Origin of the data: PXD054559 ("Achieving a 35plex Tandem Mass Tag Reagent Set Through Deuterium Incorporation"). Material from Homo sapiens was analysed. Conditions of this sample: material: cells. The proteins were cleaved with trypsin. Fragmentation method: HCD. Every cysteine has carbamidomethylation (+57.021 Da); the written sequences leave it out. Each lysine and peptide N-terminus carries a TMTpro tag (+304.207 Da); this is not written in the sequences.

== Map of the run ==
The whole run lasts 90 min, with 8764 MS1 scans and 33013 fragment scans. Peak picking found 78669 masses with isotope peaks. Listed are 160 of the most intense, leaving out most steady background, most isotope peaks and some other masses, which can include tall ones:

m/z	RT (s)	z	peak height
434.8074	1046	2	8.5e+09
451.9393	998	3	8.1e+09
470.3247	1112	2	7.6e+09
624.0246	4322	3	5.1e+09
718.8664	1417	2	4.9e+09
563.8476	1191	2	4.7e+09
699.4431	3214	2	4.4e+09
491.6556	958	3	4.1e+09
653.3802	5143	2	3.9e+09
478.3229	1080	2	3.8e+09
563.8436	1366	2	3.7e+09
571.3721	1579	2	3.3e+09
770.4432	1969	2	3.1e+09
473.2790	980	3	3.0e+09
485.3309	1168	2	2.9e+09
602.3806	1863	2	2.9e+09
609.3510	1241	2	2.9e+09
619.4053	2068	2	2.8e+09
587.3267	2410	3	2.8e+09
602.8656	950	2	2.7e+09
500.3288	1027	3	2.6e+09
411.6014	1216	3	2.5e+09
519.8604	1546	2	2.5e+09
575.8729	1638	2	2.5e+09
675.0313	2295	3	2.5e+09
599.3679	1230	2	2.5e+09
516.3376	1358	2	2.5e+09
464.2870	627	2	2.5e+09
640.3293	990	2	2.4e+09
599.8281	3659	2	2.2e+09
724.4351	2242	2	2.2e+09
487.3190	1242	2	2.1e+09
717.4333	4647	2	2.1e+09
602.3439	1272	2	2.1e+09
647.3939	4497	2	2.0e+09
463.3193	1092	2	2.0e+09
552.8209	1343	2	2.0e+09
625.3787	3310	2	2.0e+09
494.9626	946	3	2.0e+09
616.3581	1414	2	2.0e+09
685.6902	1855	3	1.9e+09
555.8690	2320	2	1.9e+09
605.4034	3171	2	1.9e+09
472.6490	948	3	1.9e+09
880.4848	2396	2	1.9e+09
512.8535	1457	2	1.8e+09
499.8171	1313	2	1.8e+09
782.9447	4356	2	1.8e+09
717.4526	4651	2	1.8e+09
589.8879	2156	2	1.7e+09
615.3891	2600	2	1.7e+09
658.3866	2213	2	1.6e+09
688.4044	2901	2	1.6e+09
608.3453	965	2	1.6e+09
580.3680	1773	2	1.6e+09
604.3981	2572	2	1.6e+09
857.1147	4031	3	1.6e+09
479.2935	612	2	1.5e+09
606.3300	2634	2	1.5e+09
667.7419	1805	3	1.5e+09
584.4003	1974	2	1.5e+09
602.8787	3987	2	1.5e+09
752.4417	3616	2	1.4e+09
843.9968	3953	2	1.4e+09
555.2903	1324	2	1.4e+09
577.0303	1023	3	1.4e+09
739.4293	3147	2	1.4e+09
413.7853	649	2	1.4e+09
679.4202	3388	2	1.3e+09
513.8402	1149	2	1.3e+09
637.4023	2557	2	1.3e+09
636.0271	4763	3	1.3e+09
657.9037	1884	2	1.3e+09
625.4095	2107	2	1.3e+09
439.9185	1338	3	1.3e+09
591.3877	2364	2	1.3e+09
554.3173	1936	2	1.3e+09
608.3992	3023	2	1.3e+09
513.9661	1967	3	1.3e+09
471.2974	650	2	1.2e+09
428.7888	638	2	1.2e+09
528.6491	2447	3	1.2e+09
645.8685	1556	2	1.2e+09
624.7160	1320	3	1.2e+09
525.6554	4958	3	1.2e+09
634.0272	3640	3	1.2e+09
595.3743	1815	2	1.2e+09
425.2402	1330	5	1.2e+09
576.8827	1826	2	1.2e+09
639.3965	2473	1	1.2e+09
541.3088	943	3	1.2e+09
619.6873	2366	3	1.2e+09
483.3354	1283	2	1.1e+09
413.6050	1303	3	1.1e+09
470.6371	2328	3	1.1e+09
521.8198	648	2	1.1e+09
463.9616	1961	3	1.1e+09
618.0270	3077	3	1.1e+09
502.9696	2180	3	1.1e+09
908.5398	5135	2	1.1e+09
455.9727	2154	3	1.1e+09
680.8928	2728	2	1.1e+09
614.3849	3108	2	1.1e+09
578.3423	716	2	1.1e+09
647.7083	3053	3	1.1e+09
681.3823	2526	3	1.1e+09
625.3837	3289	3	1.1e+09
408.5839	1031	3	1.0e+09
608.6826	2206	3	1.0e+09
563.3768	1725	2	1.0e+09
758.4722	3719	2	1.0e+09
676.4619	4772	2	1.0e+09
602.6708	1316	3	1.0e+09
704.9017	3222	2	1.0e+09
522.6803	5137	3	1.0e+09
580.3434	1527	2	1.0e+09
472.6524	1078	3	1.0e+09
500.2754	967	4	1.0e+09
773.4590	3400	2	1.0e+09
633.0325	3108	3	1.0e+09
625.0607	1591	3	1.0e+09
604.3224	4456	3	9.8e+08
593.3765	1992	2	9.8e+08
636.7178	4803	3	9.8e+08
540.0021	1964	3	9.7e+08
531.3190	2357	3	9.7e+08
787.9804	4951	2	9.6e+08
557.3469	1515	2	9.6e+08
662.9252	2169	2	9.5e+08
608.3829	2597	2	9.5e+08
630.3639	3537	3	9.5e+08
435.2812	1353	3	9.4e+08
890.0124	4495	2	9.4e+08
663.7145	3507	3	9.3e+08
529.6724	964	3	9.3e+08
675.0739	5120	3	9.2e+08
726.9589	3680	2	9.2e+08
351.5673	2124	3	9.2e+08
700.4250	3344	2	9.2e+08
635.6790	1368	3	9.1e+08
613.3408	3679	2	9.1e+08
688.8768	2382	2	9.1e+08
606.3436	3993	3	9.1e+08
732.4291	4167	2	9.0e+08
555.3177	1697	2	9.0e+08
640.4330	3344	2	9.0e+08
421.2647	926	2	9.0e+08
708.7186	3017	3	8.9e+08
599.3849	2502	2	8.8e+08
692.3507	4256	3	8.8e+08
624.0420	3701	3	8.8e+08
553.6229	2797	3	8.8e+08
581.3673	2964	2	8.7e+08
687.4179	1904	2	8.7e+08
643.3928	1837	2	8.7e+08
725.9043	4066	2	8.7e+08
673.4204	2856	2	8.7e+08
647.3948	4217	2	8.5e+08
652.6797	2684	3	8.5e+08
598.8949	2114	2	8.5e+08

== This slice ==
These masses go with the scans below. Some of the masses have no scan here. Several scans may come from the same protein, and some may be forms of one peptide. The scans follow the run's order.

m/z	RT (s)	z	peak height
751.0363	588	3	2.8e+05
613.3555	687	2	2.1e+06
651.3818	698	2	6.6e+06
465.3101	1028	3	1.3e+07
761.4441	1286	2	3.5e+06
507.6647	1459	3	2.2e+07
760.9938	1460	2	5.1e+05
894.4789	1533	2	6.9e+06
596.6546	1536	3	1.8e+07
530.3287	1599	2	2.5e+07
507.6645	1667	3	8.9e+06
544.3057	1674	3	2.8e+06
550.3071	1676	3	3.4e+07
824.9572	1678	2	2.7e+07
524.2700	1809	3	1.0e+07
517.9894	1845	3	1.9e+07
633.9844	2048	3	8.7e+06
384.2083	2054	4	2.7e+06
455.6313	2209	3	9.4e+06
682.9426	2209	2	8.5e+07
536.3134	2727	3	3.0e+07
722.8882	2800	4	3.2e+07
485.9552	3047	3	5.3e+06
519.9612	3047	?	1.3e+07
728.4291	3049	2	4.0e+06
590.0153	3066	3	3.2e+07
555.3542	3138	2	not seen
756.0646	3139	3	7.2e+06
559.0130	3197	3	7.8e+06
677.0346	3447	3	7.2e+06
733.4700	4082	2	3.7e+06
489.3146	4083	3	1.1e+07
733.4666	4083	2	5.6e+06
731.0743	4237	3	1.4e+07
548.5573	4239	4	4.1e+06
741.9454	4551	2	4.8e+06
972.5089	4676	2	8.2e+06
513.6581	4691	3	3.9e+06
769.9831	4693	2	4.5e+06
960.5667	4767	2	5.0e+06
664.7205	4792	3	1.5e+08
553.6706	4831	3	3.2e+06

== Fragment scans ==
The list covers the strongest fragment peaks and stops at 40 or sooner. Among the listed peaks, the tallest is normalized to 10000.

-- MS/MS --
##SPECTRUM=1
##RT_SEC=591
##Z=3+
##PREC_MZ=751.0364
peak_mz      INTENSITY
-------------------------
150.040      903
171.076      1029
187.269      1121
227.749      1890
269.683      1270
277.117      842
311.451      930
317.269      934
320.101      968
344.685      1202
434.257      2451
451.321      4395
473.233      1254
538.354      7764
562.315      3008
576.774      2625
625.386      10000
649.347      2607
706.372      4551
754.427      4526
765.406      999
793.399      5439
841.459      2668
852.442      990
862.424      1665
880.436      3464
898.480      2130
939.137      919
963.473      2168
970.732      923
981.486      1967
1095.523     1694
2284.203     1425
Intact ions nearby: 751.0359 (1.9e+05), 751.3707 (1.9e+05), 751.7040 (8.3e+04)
Sequences that fit:
1. EQSGSSTNGSNGSESSK: 99%
Matched peaks:
269.683  y2^2+
434.257  b1
451.321  y1
538.354  y2
562.315  b2
625.386  y3
649.347  b3
706.372  b4
754.427  y4
765.406  a5
793.399  b5
841.459  y5
852.442  a6
862.424  b6-H2O
880.436  b6
898.480  y6
963.473  b7-H2O
981.486  b7
1095.523  b8

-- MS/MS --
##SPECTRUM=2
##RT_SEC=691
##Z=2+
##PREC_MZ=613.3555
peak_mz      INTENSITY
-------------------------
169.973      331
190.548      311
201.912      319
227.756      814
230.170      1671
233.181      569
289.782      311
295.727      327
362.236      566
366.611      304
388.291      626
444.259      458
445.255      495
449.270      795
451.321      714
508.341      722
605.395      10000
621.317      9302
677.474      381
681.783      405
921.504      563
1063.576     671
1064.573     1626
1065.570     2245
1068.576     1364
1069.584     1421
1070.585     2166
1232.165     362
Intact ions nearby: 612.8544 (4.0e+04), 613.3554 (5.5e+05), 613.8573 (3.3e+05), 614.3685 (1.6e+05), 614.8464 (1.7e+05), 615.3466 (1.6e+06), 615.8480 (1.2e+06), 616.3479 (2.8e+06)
Sequences that fit:
1. GSGDPGK: 95%
Matched peaks:
362.236  b1
449.270  b2
451.321  y1
508.341  y2
605.395  y3
621.317  b4

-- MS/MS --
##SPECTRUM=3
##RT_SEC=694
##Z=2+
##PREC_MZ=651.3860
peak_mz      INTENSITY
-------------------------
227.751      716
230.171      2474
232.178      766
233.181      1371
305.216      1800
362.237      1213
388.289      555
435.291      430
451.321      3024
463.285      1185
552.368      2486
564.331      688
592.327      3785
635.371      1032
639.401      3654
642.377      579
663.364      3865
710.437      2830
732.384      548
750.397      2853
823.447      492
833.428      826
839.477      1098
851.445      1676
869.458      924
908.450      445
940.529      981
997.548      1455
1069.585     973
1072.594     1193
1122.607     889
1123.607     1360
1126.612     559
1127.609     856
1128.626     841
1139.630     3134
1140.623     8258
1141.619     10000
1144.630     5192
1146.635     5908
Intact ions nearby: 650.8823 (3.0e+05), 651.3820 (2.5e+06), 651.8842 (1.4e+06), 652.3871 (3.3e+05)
Sequences that fit:
1. GTEASTK: 99%
Matched peaks:
305.216  intact tag
362.237  b1
435.291  a2
451.321  y1
463.285  b2
552.368  y2
564.331  a3
592.327  b3
635.371  a4
639.401  y3
642.377  precursor-H2O^2+
663.364  b4
710.437  y4
732.384  b5-H2O
750.397  b5
823.447  a6
833.428  b6-H2O
839.477  y5
851.445  b6
940.529  y6

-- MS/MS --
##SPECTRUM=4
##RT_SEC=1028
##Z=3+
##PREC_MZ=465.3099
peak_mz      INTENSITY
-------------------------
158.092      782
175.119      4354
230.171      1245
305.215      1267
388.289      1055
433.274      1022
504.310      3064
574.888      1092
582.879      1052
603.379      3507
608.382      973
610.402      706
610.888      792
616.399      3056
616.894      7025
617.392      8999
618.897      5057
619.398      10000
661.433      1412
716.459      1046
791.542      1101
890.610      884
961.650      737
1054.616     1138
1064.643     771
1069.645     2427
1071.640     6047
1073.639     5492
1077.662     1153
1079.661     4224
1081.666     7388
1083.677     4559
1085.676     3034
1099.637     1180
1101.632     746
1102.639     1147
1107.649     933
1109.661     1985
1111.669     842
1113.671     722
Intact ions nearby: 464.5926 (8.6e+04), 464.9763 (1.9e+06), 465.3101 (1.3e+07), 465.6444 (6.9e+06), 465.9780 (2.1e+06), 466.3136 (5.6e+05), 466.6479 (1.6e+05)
Sequences that fit:
1. GAAVIKAR: 99%
Matched peaks:
158.092  y1-NH3
175.119  y1
305.215  intact tag
433.274  b2
504.310  b3
574.888  b6^2+
603.379  b4
610.402  b7^2+
661.433  y3-NH3
716.459  b5
791.542  y4
890.610  y5
961.650  y6

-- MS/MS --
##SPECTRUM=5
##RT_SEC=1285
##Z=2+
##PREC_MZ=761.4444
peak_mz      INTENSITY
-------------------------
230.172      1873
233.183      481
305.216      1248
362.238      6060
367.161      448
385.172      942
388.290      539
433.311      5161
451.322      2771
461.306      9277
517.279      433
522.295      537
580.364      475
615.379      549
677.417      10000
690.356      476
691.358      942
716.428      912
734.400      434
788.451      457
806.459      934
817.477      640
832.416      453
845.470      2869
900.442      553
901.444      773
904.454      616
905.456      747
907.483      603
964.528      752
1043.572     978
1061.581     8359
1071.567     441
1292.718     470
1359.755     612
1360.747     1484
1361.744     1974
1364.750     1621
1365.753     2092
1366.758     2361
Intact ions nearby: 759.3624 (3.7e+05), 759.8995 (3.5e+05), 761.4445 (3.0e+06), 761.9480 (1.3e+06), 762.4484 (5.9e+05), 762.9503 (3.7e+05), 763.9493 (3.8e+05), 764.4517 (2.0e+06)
Sequences that fit:
1. GVPGTEPEK: 99%
Matched peaks:
305.216  intact tag
362.238  b1
385.172  internal PGTE
433.311  a2
451.322  y1
461.306  b2
580.364  y2
615.379  b4
677.417  y3
716.428  b5
788.451  y4-H2O
806.459  y4
817.477  a6
845.470  b6
964.528  y6
1043.572  y7-H2O
1061.581  y7
1071.567  b8

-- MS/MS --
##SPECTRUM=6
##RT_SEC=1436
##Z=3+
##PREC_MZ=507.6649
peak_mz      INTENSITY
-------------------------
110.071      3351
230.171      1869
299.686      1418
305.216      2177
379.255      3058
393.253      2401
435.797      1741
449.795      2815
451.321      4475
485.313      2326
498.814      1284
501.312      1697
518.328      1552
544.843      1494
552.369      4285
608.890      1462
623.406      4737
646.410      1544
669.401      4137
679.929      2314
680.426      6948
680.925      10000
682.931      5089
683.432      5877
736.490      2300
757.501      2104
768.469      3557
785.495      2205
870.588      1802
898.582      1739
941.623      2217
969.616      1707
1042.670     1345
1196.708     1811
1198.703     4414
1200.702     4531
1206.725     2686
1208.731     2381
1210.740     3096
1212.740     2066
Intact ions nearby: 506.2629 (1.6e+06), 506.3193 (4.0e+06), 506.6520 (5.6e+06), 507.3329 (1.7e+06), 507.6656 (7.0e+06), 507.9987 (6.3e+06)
Sequences that fit:
1. RGPAVLATK: 99%
Matched peaks:
299.686  b3-NH3^2+
305.216  intact tag
393.253  b5^2+
449.795  b6^2+
451.321  y1
485.313  b7^2+
501.312  b2-NH3
552.369  y2
623.406  y3
669.401  b4-NH3
736.490  y4
757.501  a5
768.469  b5-NH3
785.495  b5
870.588  a6
898.582  b6
941.623  a7
969.616  b7

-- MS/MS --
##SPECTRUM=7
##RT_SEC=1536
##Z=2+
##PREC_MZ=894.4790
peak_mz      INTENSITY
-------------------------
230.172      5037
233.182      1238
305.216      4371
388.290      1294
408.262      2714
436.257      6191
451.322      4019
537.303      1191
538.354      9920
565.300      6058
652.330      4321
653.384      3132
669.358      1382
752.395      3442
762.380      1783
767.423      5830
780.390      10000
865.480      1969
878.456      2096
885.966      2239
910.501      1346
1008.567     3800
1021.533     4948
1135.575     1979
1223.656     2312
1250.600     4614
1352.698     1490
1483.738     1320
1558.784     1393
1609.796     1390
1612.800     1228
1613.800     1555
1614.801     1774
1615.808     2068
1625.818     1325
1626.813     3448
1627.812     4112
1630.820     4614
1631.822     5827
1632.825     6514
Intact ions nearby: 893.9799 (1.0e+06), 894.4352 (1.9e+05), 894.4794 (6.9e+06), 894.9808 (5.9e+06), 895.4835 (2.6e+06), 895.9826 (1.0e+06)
Sequences that fit:
1. MESQLQNDSK: 99%
Matched peaks:
305.216  intact tag
408.262  a1
436.257  b1
451.322  y1
537.303  a2
538.354  y2
565.300  b2
652.330  b3
653.384  y3
752.395  a4
762.380  b4-H2O
767.423  y4
780.390  b4
878.456  y5-NH3
885.966  precursor-NH3^2+
1008.567  y6
1021.533  b6
1135.575  b7
1223.656  y8
1250.600  b8
1352.698  y9

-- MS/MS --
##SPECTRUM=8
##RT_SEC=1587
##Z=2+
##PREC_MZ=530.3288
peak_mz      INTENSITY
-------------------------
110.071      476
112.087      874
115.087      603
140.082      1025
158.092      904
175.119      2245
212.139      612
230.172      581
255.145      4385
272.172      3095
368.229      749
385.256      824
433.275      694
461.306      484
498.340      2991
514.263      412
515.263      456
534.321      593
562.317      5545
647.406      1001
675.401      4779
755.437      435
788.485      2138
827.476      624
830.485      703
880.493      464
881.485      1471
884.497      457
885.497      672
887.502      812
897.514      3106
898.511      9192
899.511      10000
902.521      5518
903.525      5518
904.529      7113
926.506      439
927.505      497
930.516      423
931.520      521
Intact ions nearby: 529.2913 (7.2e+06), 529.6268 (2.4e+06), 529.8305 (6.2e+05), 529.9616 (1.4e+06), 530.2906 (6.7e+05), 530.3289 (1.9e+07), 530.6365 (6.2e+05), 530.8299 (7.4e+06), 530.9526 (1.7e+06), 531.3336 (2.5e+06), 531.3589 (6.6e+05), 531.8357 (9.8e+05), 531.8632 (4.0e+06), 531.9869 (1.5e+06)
Sequences that fit:
1. GAEILPR: 99%
Matched peaks:
112.087  Imm-R-NH3
158.092  y1-NH3
175.119  y1
255.145  y2-NH3
272.172  y2
368.229  y3-NH3
385.256  y3
433.275  b2
498.340  y4
534.321  a3
562.317  b3
647.406  a4
675.401  b4
788.485  b5

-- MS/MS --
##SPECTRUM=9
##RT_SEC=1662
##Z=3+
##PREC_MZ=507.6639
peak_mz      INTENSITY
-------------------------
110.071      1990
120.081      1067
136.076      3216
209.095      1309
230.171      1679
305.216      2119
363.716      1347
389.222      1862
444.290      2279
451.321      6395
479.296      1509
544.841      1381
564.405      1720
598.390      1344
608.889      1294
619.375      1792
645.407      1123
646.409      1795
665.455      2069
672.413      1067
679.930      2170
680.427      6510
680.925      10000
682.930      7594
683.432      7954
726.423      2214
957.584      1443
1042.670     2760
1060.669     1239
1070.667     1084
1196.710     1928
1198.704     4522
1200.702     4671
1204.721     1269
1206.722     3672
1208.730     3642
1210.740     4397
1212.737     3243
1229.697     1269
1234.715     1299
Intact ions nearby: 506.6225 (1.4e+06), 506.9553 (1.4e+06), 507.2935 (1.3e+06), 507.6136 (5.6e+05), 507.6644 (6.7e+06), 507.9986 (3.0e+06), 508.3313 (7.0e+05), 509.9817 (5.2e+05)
Sequences that fit:
1. RPQGLTIK: 98%
Matched peaks:
305.216  intact tag
363.716  b4-NH3^2+
451.321  y1
479.296  b6^2+
564.405  y2
665.455  y3
726.423  b4-NH3
957.584  b6
1042.670  y7-H2O
1060.669  y7
1070.667  b7

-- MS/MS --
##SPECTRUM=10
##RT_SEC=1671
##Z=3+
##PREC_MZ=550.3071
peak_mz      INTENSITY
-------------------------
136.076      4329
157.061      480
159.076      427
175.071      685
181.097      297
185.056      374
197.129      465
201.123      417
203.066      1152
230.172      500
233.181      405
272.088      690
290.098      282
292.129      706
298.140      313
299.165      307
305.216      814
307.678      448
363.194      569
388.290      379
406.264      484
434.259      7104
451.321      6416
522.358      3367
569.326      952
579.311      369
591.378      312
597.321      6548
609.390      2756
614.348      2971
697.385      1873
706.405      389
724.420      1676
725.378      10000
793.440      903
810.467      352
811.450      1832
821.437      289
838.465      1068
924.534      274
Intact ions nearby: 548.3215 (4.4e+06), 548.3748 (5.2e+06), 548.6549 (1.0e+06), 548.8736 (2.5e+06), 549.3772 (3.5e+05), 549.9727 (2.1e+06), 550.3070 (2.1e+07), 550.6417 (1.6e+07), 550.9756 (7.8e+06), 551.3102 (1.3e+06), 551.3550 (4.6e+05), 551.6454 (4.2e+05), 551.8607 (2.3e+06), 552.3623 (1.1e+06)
Sequences that fit:
1. EYQLSDSAK: 99%
Matched peaks:
136.076  Imm-Y
159.076  internal SA
175.071  internal SD-CO
185.056  internal SD-H2O
201.123  internal LS
203.066  internal SD
272.088  internal SDS-H2O
290.098  internal SDS
292.129  internal YQ
305.216  intact tag
406.264  a1
434.259  b1
451.321  y1
522.358  y2
569.326  a2
579.311  b2-H2O
591.378  y3-H2O
597.321  b2
609.390  y3
697.385  a3
706.405  y4-H2O
724.420  y4
725.378  b3
793.440  y5-H2O
810.467  a4
811.450  y5
821.437  b4-NH3
838.465  b4
924.534  y6

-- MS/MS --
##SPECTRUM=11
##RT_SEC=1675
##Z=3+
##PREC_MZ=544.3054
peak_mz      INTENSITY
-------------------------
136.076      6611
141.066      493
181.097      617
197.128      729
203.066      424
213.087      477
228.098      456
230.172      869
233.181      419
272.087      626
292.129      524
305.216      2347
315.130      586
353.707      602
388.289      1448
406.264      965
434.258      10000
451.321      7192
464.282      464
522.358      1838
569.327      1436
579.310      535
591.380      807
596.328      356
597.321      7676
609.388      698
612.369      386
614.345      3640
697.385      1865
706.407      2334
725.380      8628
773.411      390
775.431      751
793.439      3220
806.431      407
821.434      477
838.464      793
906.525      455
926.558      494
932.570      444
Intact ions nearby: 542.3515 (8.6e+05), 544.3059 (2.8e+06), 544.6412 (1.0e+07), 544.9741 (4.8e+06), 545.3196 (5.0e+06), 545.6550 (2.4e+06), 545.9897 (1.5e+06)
Compared with scan 10, this peptide measures about 18.01 Da lighter. Shared peaks include that scan's b1, b2, b3, b4, y1, y2 and y3. Shifted by that mass: scan 10's y4 to 706.407, y5 to 793.439, y6 to 906.525.
Sequences that fit:
1. EYQLSD(-18.01)SAK: 65%
2. EYQLSDS(-18.01)AK: 20%
3. EYQLS(-18.01)DSAK: 5%
Matched peaks, taking the likeliest candidate:
136.076  Imm-Y
272.087  internal SD(-18.01)S
292.129  internal YQ
305.216  intact tag
353.707  y4^2+
406.264  a1
434.258  b1
451.321  y1
522.358  y2
569.327  a2
579.310  b2-H2O
591.380  y3-H2O
597.321  b2
609.388  y3
697.385  a3
706.407  y4
725.380  b3
775.431  y5-H2O
793.439  y5
821.434  b4-NH3
838.464  b4
906.525  y6

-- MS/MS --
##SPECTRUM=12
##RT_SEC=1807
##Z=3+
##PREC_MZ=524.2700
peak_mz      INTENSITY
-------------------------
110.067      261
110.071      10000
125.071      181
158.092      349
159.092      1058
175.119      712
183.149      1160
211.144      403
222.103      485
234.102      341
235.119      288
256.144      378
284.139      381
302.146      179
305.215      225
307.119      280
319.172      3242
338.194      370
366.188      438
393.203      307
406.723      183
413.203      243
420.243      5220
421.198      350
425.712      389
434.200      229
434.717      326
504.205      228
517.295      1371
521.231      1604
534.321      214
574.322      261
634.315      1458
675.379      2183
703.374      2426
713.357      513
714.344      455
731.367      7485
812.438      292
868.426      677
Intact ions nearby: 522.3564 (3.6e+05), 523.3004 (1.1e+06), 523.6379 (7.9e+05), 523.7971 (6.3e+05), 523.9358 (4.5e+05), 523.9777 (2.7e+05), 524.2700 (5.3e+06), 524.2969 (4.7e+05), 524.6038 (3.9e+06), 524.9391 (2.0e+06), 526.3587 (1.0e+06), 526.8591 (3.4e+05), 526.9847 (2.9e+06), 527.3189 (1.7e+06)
Sequences that fit:
1. DPWHPLSDGSR: 99%
Matched peaks:
110.071  Imm-H
158.092  y1-NH3
159.092  Imm-W
175.119  y1
183.149  internal PL-CO
211.144  internal PL
235.119  internal HP
256.144  internal PW-CO
284.139  internal PW
302.146  y3-NH3
305.215  intact tag
319.172  y3
366.188  y7^2+
413.203  internal PLSD
420.243  b1
421.198  internal PWH
425.712  y8-H2O^2+
434.200  y4
434.717  y8^2+
504.205  y5-NH3
517.295  b2
521.231  y5
634.315  y6
675.379  a3
703.374  b3
713.357  y7-H2O
714.344  y7-NH3
731.367  y7
868.426  y8

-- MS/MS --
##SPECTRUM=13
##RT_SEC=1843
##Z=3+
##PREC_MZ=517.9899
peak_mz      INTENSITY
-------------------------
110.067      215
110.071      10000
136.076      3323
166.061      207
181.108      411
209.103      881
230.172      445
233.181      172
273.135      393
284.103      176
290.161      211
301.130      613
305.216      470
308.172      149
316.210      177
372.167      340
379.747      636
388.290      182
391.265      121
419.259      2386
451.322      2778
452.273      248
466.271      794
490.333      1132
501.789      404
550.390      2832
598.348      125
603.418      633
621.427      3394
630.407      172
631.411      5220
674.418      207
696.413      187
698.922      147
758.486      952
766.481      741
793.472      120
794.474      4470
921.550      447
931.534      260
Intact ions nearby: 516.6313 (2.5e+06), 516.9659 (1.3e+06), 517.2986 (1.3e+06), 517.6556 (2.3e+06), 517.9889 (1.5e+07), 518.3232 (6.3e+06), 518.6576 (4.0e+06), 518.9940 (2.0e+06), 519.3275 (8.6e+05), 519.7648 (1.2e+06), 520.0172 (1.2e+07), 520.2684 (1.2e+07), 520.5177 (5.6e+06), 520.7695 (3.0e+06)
Sequences that fit:
1. NVIYHAVK: 99%
Matched peaks:
110.071  Imm-H
136.076  Imm-Y
181.108  internal HA-CO
209.103  internal HA
273.135  internal YH-CO
301.130  internal YH
305.216  intact tag
308.172  internal HAV
372.167  internal YHA
379.747  y4^2+
391.265  a1
419.259  b1
451.322  y1
466.271  b5^2+
490.333  a2
501.789  b6^2+
550.390  y2
603.418  a3
621.427  y3
631.411  b3
758.486  y4
766.481  a4
794.474  b4
921.550  y5
931.534  b5

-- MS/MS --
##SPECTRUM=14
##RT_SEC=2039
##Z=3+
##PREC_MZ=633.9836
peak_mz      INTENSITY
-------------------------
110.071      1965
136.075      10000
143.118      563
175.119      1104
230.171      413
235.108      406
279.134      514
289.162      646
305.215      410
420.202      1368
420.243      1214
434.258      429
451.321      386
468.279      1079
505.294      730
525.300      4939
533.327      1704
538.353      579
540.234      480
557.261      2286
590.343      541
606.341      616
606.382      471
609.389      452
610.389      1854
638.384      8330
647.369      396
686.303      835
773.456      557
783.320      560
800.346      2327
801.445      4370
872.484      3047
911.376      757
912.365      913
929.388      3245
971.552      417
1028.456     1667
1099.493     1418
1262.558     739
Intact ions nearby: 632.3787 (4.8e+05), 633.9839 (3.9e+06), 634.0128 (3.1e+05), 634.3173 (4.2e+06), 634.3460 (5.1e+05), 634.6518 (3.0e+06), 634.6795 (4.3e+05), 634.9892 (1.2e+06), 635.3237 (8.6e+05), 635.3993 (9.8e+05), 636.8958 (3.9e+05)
Sequences that fit:
1. YGIYAVENEHMNR: 99%
Matched peaks:
110.071  Imm-H
136.075  Imm-Y
175.119  y1
235.108  internal YA
279.134  y4^2+
289.162  y2
305.215  intact tag
420.202  y3
468.279  b1
525.300  b2
540.234  y4-NH3
557.261  y4
610.389  a3
638.384  b3
686.303  y5
773.456  a4
783.320  y6-NH3
800.346  y6
801.445  b4
872.484  b5
911.376  y7-H2O
912.365  y7-NH3
929.388  y7
971.552  b6
1028.456  y8
1099.493  y9
1262.558  y10

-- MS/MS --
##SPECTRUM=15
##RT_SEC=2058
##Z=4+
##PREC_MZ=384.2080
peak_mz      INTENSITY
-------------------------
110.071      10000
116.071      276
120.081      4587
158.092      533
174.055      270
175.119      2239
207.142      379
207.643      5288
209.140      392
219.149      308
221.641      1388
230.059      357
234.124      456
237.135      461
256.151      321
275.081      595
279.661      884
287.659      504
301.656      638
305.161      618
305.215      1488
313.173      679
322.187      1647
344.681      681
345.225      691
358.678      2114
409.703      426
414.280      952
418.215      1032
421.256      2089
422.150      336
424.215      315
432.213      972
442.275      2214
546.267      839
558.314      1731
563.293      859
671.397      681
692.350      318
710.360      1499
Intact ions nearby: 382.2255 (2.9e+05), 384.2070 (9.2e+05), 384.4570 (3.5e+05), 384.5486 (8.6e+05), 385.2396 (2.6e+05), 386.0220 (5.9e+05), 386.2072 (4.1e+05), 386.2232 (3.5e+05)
Sequences that fit:
1. HCNFLHVFR: 99%
Matched peaks:
110.071  Imm-H
120.081  Imm-F
158.092  y1-NH3
175.119  y1
209.140  internal HV-CO
221.641  b1^2+
237.135  internal HV
275.081  internal CN
279.661  y4^2+
301.656  b2^2+
305.161  y2-NH3
305.215  intact tag
322.187  y2
358.678  b3^2+
414.280  a1
421.256  y3
422.150  internal CNF
432.213  b4^2+
442.275  b1
558.314  y4
671.397  y5

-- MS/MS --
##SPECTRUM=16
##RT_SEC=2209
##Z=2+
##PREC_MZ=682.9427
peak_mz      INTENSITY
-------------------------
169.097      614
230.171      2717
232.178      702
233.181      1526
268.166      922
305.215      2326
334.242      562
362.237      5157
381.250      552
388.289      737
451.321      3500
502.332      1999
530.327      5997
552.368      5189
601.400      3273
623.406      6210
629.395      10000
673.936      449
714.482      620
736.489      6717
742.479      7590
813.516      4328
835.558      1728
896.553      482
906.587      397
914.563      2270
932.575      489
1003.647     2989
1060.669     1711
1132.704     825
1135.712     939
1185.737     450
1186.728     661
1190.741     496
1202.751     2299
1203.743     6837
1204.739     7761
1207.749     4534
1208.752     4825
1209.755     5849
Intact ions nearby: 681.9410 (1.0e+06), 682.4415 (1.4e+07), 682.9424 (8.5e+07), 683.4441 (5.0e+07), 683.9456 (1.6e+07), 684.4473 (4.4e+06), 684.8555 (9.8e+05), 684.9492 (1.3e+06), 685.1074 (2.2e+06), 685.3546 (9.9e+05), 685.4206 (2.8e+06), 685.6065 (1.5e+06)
Relative to scan 6, this peptide measures about 156.10 Da lighter. The peaks in common include scan 6's y1, y2, y3 and y4. Shifted by that mass: that scan's b5 to 629.395 (b4 here), b6 to 742.479 (b5 here), b7 to 813.516 (b6 here).
Sequences that fit:
1. GPAVLATK: 99%
Matched peaks:
169.097  internal PA
268.166  internal PAV
305.215  intact tag
334.242  a1
362.237  b1
381.250  internal PAVL
451.321  y1
502.332  y7^2+
530.327  b3
552.368  y2
601.400  a4
623.406  y3
629.395  b4
673.936  precursor-H2O^2+
714.482  a5
736.489  y4
742.479  b5
813.516  b6
835.558  y5
896.553  b7-H2O
906.587  y6
914.563  b7
1003.647  y7

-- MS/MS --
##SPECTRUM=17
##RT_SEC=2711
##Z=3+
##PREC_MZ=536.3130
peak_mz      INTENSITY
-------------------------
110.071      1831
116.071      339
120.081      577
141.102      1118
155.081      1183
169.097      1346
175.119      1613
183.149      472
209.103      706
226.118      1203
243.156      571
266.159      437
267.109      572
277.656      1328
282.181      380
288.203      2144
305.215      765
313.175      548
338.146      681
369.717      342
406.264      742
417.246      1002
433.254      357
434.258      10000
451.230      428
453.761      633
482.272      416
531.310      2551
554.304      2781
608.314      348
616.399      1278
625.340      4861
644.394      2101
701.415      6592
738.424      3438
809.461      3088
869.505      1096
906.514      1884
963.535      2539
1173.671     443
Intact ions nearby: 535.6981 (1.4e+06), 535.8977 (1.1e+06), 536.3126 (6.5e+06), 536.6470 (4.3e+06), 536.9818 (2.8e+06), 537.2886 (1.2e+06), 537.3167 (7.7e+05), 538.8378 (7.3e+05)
Sequences that fit:
1. EPLGPALAHELR: 99%
Matched peaks:
110.071  Imm-H
141.102  internal PA-CO
155.081  internal GP
169.097  internal PA
175.119  y1
209.103  internal AH
226.118  internal GPA
267.109  internal HE
277.656  y4^2+
282.181  internal PAL
288.203  y2
305.215  intact tag
313.175  y5^2+
338.146  internal AHE
369.717  y6^2+
406.264  a1
417.246  y3
434.258  b1
451.230  internal LAHE
453.761  y8^2+
482.272  y9^2+
531.310  b2
554.304  y4
608.314  y5-NH3
616.399  a3
625.340  y5
644.394  b3
701.415  b4
738.424  y6
809.461  y7
869.505  b6
906.514  y8
963.535  y9
1173.671  y11

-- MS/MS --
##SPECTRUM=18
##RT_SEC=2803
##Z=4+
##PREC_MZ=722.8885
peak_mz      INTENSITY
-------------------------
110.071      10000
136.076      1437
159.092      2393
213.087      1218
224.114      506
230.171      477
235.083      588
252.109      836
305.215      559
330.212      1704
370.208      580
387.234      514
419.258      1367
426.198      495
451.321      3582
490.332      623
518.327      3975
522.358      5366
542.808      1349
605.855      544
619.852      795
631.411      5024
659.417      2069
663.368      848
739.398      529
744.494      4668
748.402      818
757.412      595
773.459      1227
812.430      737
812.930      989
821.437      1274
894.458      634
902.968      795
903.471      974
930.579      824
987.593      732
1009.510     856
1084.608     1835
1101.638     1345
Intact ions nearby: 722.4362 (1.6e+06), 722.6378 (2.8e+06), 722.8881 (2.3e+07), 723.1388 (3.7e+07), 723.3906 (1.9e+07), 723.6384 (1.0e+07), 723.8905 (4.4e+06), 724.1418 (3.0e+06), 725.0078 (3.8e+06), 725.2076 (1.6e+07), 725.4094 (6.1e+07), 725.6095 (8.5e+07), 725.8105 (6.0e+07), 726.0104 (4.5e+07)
Sequences that fit:
1. NVIIWGNHSSTQYPDVNHAK: 99%
Matched peaks:
110.071  Imm-H
136.076  Imm-Y
159.092  Imm-W
213.087  internal PD
224.114  internal NH-CO
252.109  internal NH
305.215  intact tag
330.212  y3^2+
387.234  y4^2+
419.258  b1
426.198  internal PDVN
451.321  y1
490.332  a2
518.327  b2
522.358  y2
542.808  y7^2+
619.852  b8^2+
631.411  b3
659.417  y3
663.368  b9^2+
744.494  b4
748.402  b11-H2O^2+
757.412  b11^2+
773.459  y4
812.430  b12-H2O^2+
812.930  b12-NH3^2+
821.437  b12^2+
894.458  y13^2+
902.968  b13^2+
903.471  b13^2+ iso1
930.579  b5
987.593  b6
1084.608  y7
1101.638  b7

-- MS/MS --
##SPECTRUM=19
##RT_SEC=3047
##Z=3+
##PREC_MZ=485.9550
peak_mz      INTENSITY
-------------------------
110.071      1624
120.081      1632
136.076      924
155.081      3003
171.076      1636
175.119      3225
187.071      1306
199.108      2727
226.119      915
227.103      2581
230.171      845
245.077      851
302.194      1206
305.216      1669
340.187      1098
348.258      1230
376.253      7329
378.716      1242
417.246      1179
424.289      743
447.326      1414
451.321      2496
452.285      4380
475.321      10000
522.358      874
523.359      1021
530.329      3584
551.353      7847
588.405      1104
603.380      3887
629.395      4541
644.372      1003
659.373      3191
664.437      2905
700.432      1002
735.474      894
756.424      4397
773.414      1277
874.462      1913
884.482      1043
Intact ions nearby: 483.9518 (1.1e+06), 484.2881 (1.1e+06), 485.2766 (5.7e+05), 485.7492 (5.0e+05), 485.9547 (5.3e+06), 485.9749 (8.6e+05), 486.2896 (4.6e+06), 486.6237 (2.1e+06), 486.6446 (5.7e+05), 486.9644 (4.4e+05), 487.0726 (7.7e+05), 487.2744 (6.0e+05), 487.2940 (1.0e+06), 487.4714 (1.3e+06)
Sequences that fit:
1. AVPGAPELLER: 99%
Matched peaks:
155.081  internal PG
175.119  y1
199.108  internal PE-CO
226.119  internal PGA
227.103  internal PE
305.216  intact tag
340.187  internal PEL
348.258  a1
376.253  b1
378.716  y6^2+
417.246  y3
447.326  a2
475.321  b2
530.329  y4
629.395  b4
659.373  y5
700.432  b5
756.424  y6
884.482  y8

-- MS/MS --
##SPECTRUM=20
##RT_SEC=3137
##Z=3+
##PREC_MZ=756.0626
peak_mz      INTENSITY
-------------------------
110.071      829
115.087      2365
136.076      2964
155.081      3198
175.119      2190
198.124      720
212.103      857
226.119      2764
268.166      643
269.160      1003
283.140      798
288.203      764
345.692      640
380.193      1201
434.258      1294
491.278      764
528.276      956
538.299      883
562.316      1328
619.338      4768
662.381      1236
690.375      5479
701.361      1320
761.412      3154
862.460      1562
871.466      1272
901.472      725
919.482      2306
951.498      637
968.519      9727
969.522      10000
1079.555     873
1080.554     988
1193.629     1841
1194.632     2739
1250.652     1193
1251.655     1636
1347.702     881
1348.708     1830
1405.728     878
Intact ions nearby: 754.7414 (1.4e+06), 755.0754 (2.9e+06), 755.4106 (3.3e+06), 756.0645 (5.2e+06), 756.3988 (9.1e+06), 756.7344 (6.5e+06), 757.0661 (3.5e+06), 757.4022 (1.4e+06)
Sequences that fit:
1. EGAGAATGPGPQPGLYSYIR: 99%
Matched peaks:
136.076  Imm-Y
155.081  internal GP
175.119  y1
198.124  internal PQ-CO
212.103  internal GPG
226.119  internal PQ
268.166  internal PGL
283.140  internal GPQ
288.203  y2
380.193  internal PGPQ
434.258  b1
491.278  b2
538.299  y4
562.316  b3
619.338  b4
662.381  a5
690.375  b5
701.361  y5
761.412  b6
862.460  b7
871.466  y7
901.472  b8-H2O
919.482  b8
951.498  y8-NH3
968.519  y8
969.522  y8 iso1
1079.555  y9-NH3
1080.554  y9-NH3 iso1
1193.629  y10
1250.652  y11
1251.655  y11 iso1
1347.702  y12

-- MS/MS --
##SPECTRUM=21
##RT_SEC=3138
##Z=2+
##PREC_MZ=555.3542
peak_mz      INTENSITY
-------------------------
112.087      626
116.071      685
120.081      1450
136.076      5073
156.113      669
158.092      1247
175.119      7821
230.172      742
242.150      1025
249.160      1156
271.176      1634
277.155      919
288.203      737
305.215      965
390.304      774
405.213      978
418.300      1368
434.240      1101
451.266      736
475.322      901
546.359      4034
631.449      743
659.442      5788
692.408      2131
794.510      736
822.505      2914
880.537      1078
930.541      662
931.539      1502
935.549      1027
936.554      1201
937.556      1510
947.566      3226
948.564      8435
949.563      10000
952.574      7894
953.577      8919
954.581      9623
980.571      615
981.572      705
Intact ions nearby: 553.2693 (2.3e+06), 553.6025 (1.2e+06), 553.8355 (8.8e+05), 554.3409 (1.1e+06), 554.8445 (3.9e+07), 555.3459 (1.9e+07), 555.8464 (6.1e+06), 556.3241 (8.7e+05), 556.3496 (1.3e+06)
Sequences that fit:
1. IGALYIR: 99%
Matched peaks:
112.087  Imm-R-NH3
136.076  Imm-Y
158.092  y1-NH3
175.119  y1
242.150  internal GAL
271.176  y2-NH3
288.203  y2
305.215  intact tag
390.304  a1
405.213  internal GALY
418.300  b1
434.240  y3-NH3
451.266  y3
475.322  b2
546.359  b3
631.449  a4
659.442  b4
692.408  y6
794.510  a5
822.505  b5

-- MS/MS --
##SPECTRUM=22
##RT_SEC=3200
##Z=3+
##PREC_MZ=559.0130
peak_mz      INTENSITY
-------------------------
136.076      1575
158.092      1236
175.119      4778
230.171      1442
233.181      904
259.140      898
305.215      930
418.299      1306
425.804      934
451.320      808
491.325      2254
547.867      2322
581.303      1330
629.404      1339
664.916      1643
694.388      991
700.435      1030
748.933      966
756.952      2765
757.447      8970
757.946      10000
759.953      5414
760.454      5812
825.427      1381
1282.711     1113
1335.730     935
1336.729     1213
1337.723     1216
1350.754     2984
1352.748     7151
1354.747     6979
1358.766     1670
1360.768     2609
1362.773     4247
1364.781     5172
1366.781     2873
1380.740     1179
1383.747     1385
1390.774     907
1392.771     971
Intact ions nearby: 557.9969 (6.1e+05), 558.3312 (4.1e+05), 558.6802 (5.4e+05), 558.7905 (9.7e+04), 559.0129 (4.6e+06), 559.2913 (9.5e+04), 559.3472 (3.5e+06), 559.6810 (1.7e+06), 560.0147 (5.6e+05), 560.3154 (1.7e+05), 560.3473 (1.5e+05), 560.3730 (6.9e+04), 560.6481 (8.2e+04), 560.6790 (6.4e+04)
Sequences that fit:
1. LKMLYAATR: 99%
Matched peaks:
136.076  Imm-Y
158.092  y1-NH3
175.119  y1
259.140  y2-NH3
305.215  intact tag
418.299  b1
425.804  b2^2+
491.325  b3^2+
547.867  b4^2+
581.303  y5
629.404  b5^2+
664.916  b6^2+
694.388  y6
700.435  b7^2+
825.427  y7

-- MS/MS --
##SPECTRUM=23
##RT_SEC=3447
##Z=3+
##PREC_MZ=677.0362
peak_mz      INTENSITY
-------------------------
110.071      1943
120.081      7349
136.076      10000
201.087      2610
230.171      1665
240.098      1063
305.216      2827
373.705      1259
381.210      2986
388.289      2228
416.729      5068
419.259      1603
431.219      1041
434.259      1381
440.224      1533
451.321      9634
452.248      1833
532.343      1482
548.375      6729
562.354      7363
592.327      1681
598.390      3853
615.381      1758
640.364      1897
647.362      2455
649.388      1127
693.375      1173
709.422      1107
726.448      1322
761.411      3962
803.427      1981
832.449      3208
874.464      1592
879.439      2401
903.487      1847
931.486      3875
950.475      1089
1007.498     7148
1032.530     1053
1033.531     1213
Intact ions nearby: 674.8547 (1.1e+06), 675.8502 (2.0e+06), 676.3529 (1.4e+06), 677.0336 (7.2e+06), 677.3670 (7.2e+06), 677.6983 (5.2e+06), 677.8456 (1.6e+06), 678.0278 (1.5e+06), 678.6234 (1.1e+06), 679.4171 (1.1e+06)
Sequences that fit:
1. NLDNAAEAAEQFK: 99%
Matched peaks:
120.081  Imm-F
305.216  intact tag
419.259  b1
451.321  y1
532.343  b2
598.390  y2
709.422  y3-NH3
726.448  y3
761.411  b4
832.449  b5
903.487  b6
1032.530  b7
1033.531  b7 iso1

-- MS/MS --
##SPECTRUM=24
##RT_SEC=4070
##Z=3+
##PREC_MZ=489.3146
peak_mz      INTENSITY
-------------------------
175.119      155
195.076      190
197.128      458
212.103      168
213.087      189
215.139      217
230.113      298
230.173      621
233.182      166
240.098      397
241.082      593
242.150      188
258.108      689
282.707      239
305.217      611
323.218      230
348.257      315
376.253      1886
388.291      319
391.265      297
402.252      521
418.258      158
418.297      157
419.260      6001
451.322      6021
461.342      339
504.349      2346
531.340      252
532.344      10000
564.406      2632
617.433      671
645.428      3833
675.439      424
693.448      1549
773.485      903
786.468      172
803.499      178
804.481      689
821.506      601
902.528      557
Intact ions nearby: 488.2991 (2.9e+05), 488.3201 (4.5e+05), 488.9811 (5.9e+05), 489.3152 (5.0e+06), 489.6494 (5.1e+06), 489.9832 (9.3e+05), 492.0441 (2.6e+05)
Sequences that fit:
1. NLLQELK: 99%
Matched peaks:
230.113  internal QE-CO
240.098  internal QE-H2O
242.150  internal LQ
258.108  internal QE
282.707  y2^2+
305.217  intact tag
391.265  a1
402.252  y4-H2O^2+
419.260  b1
451.322  y1
504.349  a2
532.344  b2
564.406  y2
617.433  a3
645.428  b3
675.439  y3-H2O
693.448  y3
773.485  b4
803.499  y4-H2O
804.481  y4-NH3
821.506  y4
902.528  b5

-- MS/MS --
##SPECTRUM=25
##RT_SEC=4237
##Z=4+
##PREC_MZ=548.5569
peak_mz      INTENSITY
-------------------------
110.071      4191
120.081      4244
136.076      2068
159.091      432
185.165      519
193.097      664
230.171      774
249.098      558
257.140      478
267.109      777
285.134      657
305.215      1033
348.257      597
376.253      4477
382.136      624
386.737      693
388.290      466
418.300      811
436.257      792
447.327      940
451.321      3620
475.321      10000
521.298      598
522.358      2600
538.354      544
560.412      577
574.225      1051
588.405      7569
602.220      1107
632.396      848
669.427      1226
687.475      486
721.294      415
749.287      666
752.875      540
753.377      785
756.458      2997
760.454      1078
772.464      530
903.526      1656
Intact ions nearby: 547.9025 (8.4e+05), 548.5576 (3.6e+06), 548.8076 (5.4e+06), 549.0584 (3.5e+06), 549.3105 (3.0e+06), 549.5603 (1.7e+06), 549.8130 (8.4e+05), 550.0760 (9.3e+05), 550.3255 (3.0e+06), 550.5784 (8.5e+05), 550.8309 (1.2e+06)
Sequences that fit:
1. AVLVGYDEHFSFAK: 99%
Matched peaks:
110.071  Imm-H
120.081  Imm-F
136.076  Imm-Y
249.098  internal EH-H2O
257.140  internal HF-CO
267.109  internal EH
285.134  internal HF
305.215  intact tag
348.257  a1
376.253  b1
382.136  internal DEH
447.327  a2
451.321  y1
475.321  b2
522.358  y2
560.412  a3
588.405  b3
669.427  y3
687.475  b4
752.875  y10^2+
753.377  y10^2+ iso1
756.458  y4
903.526  y5

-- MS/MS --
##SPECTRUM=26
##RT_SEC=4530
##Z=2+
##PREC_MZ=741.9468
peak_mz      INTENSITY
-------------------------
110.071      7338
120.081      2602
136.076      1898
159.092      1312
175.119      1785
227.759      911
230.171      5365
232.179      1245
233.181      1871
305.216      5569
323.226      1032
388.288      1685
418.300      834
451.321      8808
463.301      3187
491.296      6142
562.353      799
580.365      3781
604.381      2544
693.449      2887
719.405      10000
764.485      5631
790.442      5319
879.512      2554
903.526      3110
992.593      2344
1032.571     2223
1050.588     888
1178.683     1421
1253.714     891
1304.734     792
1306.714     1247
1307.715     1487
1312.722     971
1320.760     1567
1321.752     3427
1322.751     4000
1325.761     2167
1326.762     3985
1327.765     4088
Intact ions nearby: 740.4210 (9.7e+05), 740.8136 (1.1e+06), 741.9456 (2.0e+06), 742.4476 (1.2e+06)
Sequences that fit:
1. WLDALEK: 99%
Matched peaks:
159.092  Imm-W
305.216  intact tag
451.321  y1
463.301  a1
491.296  b1
562.353  y2-H2O
580.365  y2
604.381  b2
693.449  y3
719.405  b3
764.485  y4
790.442  b4
879.512  y5
903.526  b5
992.593  y6
1032.571  b6

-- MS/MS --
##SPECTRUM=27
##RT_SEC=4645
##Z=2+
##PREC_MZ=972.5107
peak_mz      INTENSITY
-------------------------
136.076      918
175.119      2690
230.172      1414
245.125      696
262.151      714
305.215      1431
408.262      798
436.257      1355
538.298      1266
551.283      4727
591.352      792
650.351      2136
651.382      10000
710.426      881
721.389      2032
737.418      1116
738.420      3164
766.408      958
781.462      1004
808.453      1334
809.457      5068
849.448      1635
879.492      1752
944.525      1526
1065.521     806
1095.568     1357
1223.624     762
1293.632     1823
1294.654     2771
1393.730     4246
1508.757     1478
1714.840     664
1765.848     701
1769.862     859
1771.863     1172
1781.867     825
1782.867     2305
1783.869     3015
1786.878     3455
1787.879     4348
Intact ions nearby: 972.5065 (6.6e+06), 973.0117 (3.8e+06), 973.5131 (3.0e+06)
Sequences that fit:
1. MDVAQSELDIYLSR: 99%
Matched peaks:
136.076  Imm-Y
175.119  y1
245.125  y2-NH3
262.151  y2
305.215  intact tag
408.262  a1
436.257  b1
538.298  y4
551.283  b2
650.351  b3
651.382  y5
721.389  b4
766.408  y6
849.448  b5
879.492  y7
1065.521  b7
1095.568  y9
1223.624  y10
1293.632  b9
1294.654  y11
1393.730  y12
1508.757  y13

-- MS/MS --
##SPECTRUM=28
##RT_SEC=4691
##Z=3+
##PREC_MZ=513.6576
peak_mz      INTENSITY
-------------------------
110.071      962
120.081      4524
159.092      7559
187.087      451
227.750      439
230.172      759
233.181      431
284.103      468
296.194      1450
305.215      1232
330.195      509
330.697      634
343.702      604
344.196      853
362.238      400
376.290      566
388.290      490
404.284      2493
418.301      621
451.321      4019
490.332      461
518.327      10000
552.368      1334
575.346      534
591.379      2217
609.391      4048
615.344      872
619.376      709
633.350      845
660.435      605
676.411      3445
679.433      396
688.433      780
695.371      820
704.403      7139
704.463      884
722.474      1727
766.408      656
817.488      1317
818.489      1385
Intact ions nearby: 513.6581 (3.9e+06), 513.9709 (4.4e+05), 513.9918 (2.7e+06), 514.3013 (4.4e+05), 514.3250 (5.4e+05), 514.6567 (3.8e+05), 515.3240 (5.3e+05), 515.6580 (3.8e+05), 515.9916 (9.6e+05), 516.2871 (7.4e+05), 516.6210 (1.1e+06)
Sequences that fit:
1. VNWLLGTK: 99%
Matched peaks:
159.092  Imm-W
296.194  y3-H2O^2+
305.215  intact tag
376.290  a1
404.284  b1
451.321  y1
490.332  a2
518.327  b2
552.368  y2
591.379  y3-H2O
609.391  y3
676.411  a3
704.403  b3
704.463  y4-H2O
722.474  y4
817.488  b4
818.489  b4 iso1

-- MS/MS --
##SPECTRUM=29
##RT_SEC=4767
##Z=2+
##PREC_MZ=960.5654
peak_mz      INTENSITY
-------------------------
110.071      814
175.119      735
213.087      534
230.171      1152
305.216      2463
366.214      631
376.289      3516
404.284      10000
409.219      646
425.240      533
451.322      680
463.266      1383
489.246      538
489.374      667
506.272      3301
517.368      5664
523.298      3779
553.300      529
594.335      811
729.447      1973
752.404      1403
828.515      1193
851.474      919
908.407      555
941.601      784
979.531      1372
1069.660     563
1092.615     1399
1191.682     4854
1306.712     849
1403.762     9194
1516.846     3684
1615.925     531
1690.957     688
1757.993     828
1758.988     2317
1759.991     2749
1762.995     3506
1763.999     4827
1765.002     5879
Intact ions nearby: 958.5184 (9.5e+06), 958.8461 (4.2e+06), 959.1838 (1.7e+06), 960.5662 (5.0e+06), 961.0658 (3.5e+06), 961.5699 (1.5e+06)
Sequences that fit:
1. VLPDVLQVSAAPPGPR: 99%
Matched peaks:
175.119  y1
213.087  internal PD
305.216  intact tag
376.289  a1
404.284  b1
409.219  y4-NH3
425.240  internal LPDV
489.374  a2
506.272  y5-NH3
517.368  b2
523.298  y5
553.300  internal PDVLQ
594.335  y6
729.447  b4
752.404  y8
828.515  b5
851.474  y9
941.601  b6
979.531  y10
1069.660  b7
1092.615  y11
1191.682  y12
1306.712  y13
1403.762  y14
1516.846  y15

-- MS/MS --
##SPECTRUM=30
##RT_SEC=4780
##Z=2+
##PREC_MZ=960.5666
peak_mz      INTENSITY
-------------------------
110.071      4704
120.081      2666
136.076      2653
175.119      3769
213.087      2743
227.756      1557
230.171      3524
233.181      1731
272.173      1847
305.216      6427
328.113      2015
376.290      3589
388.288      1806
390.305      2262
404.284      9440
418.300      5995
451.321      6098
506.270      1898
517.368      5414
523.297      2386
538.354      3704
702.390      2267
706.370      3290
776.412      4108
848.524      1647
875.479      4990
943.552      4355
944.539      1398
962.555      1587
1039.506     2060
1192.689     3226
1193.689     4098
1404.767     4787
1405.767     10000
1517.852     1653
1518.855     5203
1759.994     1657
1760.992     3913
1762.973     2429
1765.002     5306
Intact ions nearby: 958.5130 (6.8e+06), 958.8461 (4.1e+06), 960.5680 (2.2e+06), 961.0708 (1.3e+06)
Same precursor as scan 29 and at about the same time. Recurring here: that scan's b1, b2, y1 and y5.
Sequences that fit:
1. VLPDVLQVSAAPPGPR: 90%
Matched peaks:
175.119  y1
272.173  y2
305.216  intact tag
376.290  a1
404.284  b1
506.270  y5-NH3
517.368  b2
523.297  y5
702.390  y14^2+

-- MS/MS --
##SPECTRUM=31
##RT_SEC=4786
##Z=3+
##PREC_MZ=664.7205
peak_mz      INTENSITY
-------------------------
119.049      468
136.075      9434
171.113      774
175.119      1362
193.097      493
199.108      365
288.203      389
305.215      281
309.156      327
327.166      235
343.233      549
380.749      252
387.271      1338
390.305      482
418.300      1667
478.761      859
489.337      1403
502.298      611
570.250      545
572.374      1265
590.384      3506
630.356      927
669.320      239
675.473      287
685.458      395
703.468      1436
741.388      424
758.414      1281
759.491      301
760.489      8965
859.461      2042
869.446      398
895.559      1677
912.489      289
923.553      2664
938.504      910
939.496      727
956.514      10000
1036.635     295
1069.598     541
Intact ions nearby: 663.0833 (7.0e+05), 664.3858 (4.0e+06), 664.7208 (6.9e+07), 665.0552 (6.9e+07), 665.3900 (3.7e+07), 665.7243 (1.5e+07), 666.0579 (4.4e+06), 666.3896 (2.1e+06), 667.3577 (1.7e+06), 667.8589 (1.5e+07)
Sequences that fit:
1. IATLGYLPTQQDVLR: 99%
Matched peaks:
136.075  Imm-Y
171.113  internal LG
175.119  y1
199.108  internal PT
288.203  y2
305.215  intact tag
309.156  internal PTQ-H2O
327.166  internal PTQ
387.271  y3
390.305  a1
418.300  b1
478.761  y8^2+
489.337  b2
502.298  y4
570.250  internal PTQQD
572.374  b3-H2O
590.384  b3
630.356  y5
669.320  internal PTQQDV
675.473  a4
685.458  b4-H2O
703.468  b4
741.388  y6-NH3
758.414  y6
760.489  b5
859.461  y7
895.559  a6
923.553  b6
938.504  y8-H2O
939.496  y8-NH3
956.514  y8
1036.635  b7
1069.598  y9

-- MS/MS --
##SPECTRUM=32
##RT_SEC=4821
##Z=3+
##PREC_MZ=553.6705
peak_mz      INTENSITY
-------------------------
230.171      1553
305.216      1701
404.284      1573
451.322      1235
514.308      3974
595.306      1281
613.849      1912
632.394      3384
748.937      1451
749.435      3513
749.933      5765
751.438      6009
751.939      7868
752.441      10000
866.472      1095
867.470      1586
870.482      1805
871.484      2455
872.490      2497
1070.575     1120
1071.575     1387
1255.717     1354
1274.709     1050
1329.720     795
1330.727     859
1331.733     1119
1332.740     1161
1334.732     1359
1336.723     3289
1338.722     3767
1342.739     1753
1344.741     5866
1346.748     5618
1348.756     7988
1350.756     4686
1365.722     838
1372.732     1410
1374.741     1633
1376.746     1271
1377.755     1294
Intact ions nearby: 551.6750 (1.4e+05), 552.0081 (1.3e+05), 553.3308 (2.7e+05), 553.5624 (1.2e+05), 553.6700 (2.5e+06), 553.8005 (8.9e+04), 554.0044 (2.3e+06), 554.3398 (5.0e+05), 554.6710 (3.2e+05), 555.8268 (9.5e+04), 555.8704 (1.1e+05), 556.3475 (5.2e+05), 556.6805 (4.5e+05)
Sequences that fit: no confident match

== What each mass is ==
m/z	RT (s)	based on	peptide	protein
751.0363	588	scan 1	EQSGSSTNGSNGSESSK	SP1
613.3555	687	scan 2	GSGDPGK	SP1
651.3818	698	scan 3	GTEASTK	CDK5RAP3
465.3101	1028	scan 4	GAAVIKAR	MDH1
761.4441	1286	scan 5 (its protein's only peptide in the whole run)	GVPGTEPEK	BLOC1S3 (rests on one peptide)
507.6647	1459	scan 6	RGPAVLATK	MYO6
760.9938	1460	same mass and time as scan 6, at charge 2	RGPAVLATK	MYO6
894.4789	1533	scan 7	MESQLQNDSK	SMC4
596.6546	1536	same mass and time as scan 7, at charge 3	MESQLQNDSK	SMC4
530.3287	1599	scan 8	GAEILPR	MYO6
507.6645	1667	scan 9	RPQGLTIK	KDM3A
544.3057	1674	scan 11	EYQLSD(-18.01)SAK (site uncertain)	GNA11 (or a close relative)
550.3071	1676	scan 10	EYQLSDSAK	GNA11 (or a close relative)
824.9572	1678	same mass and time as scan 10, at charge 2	EYQLSDSAK	GNA11 (or a close relative)
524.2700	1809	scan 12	DPWHPLSDGSR	PDXP
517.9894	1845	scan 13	NVIYHAVK	KDM3A
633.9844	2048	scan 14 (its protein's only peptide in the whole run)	YGIYAVENEHMNR	VTI1B (rests on one peptide)
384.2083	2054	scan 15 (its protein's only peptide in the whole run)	HCNFLHVFR	ZRSR2P1 (or a close relative) (rests on one peptide)
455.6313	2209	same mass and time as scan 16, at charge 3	GPAVLATK	MYO6
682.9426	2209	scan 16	GPAVLATK	MYO6
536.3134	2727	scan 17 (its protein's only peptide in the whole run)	EPLGPALAHELR	SELENBP1 (rests on one peptide)
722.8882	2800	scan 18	NVIIWGNHSSTQYPDVNHAK	MDH1
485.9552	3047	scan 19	AVPGAPELLER	PDXP
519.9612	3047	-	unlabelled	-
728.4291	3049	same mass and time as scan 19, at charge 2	AVPGAPELLER	PDXP
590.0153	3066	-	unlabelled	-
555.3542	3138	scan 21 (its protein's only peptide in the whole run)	IGALYIR	SCLY (rests on one peptide)
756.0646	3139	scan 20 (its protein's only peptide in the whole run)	EGAGAATGPGPQPGLYSYIR	TRMT2A (rests on one peptide)
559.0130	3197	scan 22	LKMLYAATR	TWF2
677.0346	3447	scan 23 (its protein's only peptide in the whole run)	NLDNAAEAAEQFK	DNAJC21 (rests on one peptide)
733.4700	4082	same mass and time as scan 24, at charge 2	NLLQELK	SMC4
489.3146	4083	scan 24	NLLQELK	SMC4
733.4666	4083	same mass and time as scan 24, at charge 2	NLLQELK	SMC4
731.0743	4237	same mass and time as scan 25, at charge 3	AVLVGYDEHFSFAK	PDXP
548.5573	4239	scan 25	AVLVGYDEHFSFAK	PDXP
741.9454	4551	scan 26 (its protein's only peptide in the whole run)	WLDALEK	INO80B (rests on one peptide)
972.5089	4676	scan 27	MDVAQSELDIYLSR	SMC4
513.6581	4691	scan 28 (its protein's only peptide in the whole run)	VNWLLGTK	WDR53 (rests on one peptide)
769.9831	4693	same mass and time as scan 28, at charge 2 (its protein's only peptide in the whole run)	VNWLLGTK	WDR53 (rests on one peptide)
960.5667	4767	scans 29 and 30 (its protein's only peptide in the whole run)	VLPDVLQVSAAPPGPR	IGSF8 (rests on one peptide)
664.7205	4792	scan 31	IATLGYLPTQQDVLR	GNA11
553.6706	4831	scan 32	unlabelled	-

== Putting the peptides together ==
- Scans 1 and 2: 2 peptides of Transcription factor Sp1 (SP1, P08047). These scans cover residues 122-138 and 616-622 of its 785 residues.
- Scans 4 and 18: 2 peptides of Malate dehydrogenase, cytoplasmic (MDH1, P40925). These scans cover residues 180-199 and 231-238 of its 334 residues.
- Scans 6, 8 and 16: 3 peptides of Unconventional myosin-VI (MYO6, Q9UM54). These scans cover residues 1068-1076 and 1250-1256 of its 1294 residues.
- Scans 7, 24 and 27: 3 peptides of Structural maintenance of chromosomes protein 4 (SMC4, Q9NTJ3). These scans cover residues 499-512, 779-788 and 992-998 of its 1288 residues.
- Scans 9 and 13: 2 peptides of Lysine-specific demethylase 3A (KDM3A, Q9Y4C1). These scans cover residues 926-933 and 1298-1305 of its 1321 residues.
- Scans 10, 11 and 31: 2 peptides of Guanine nucleotide-binding protein subunit alpha-11 (GNA11, P29992). These scans cover residues 150-158 and 167-181 of its 359 residues. 1 of the peptides could also come from a close relative.
- Scans 12, 19 and 25: 3 peptides of Chronophin (PDXP, Q96GD0). These scans cover residues 36-46, 145-158 and 179-189 of its 296 residues.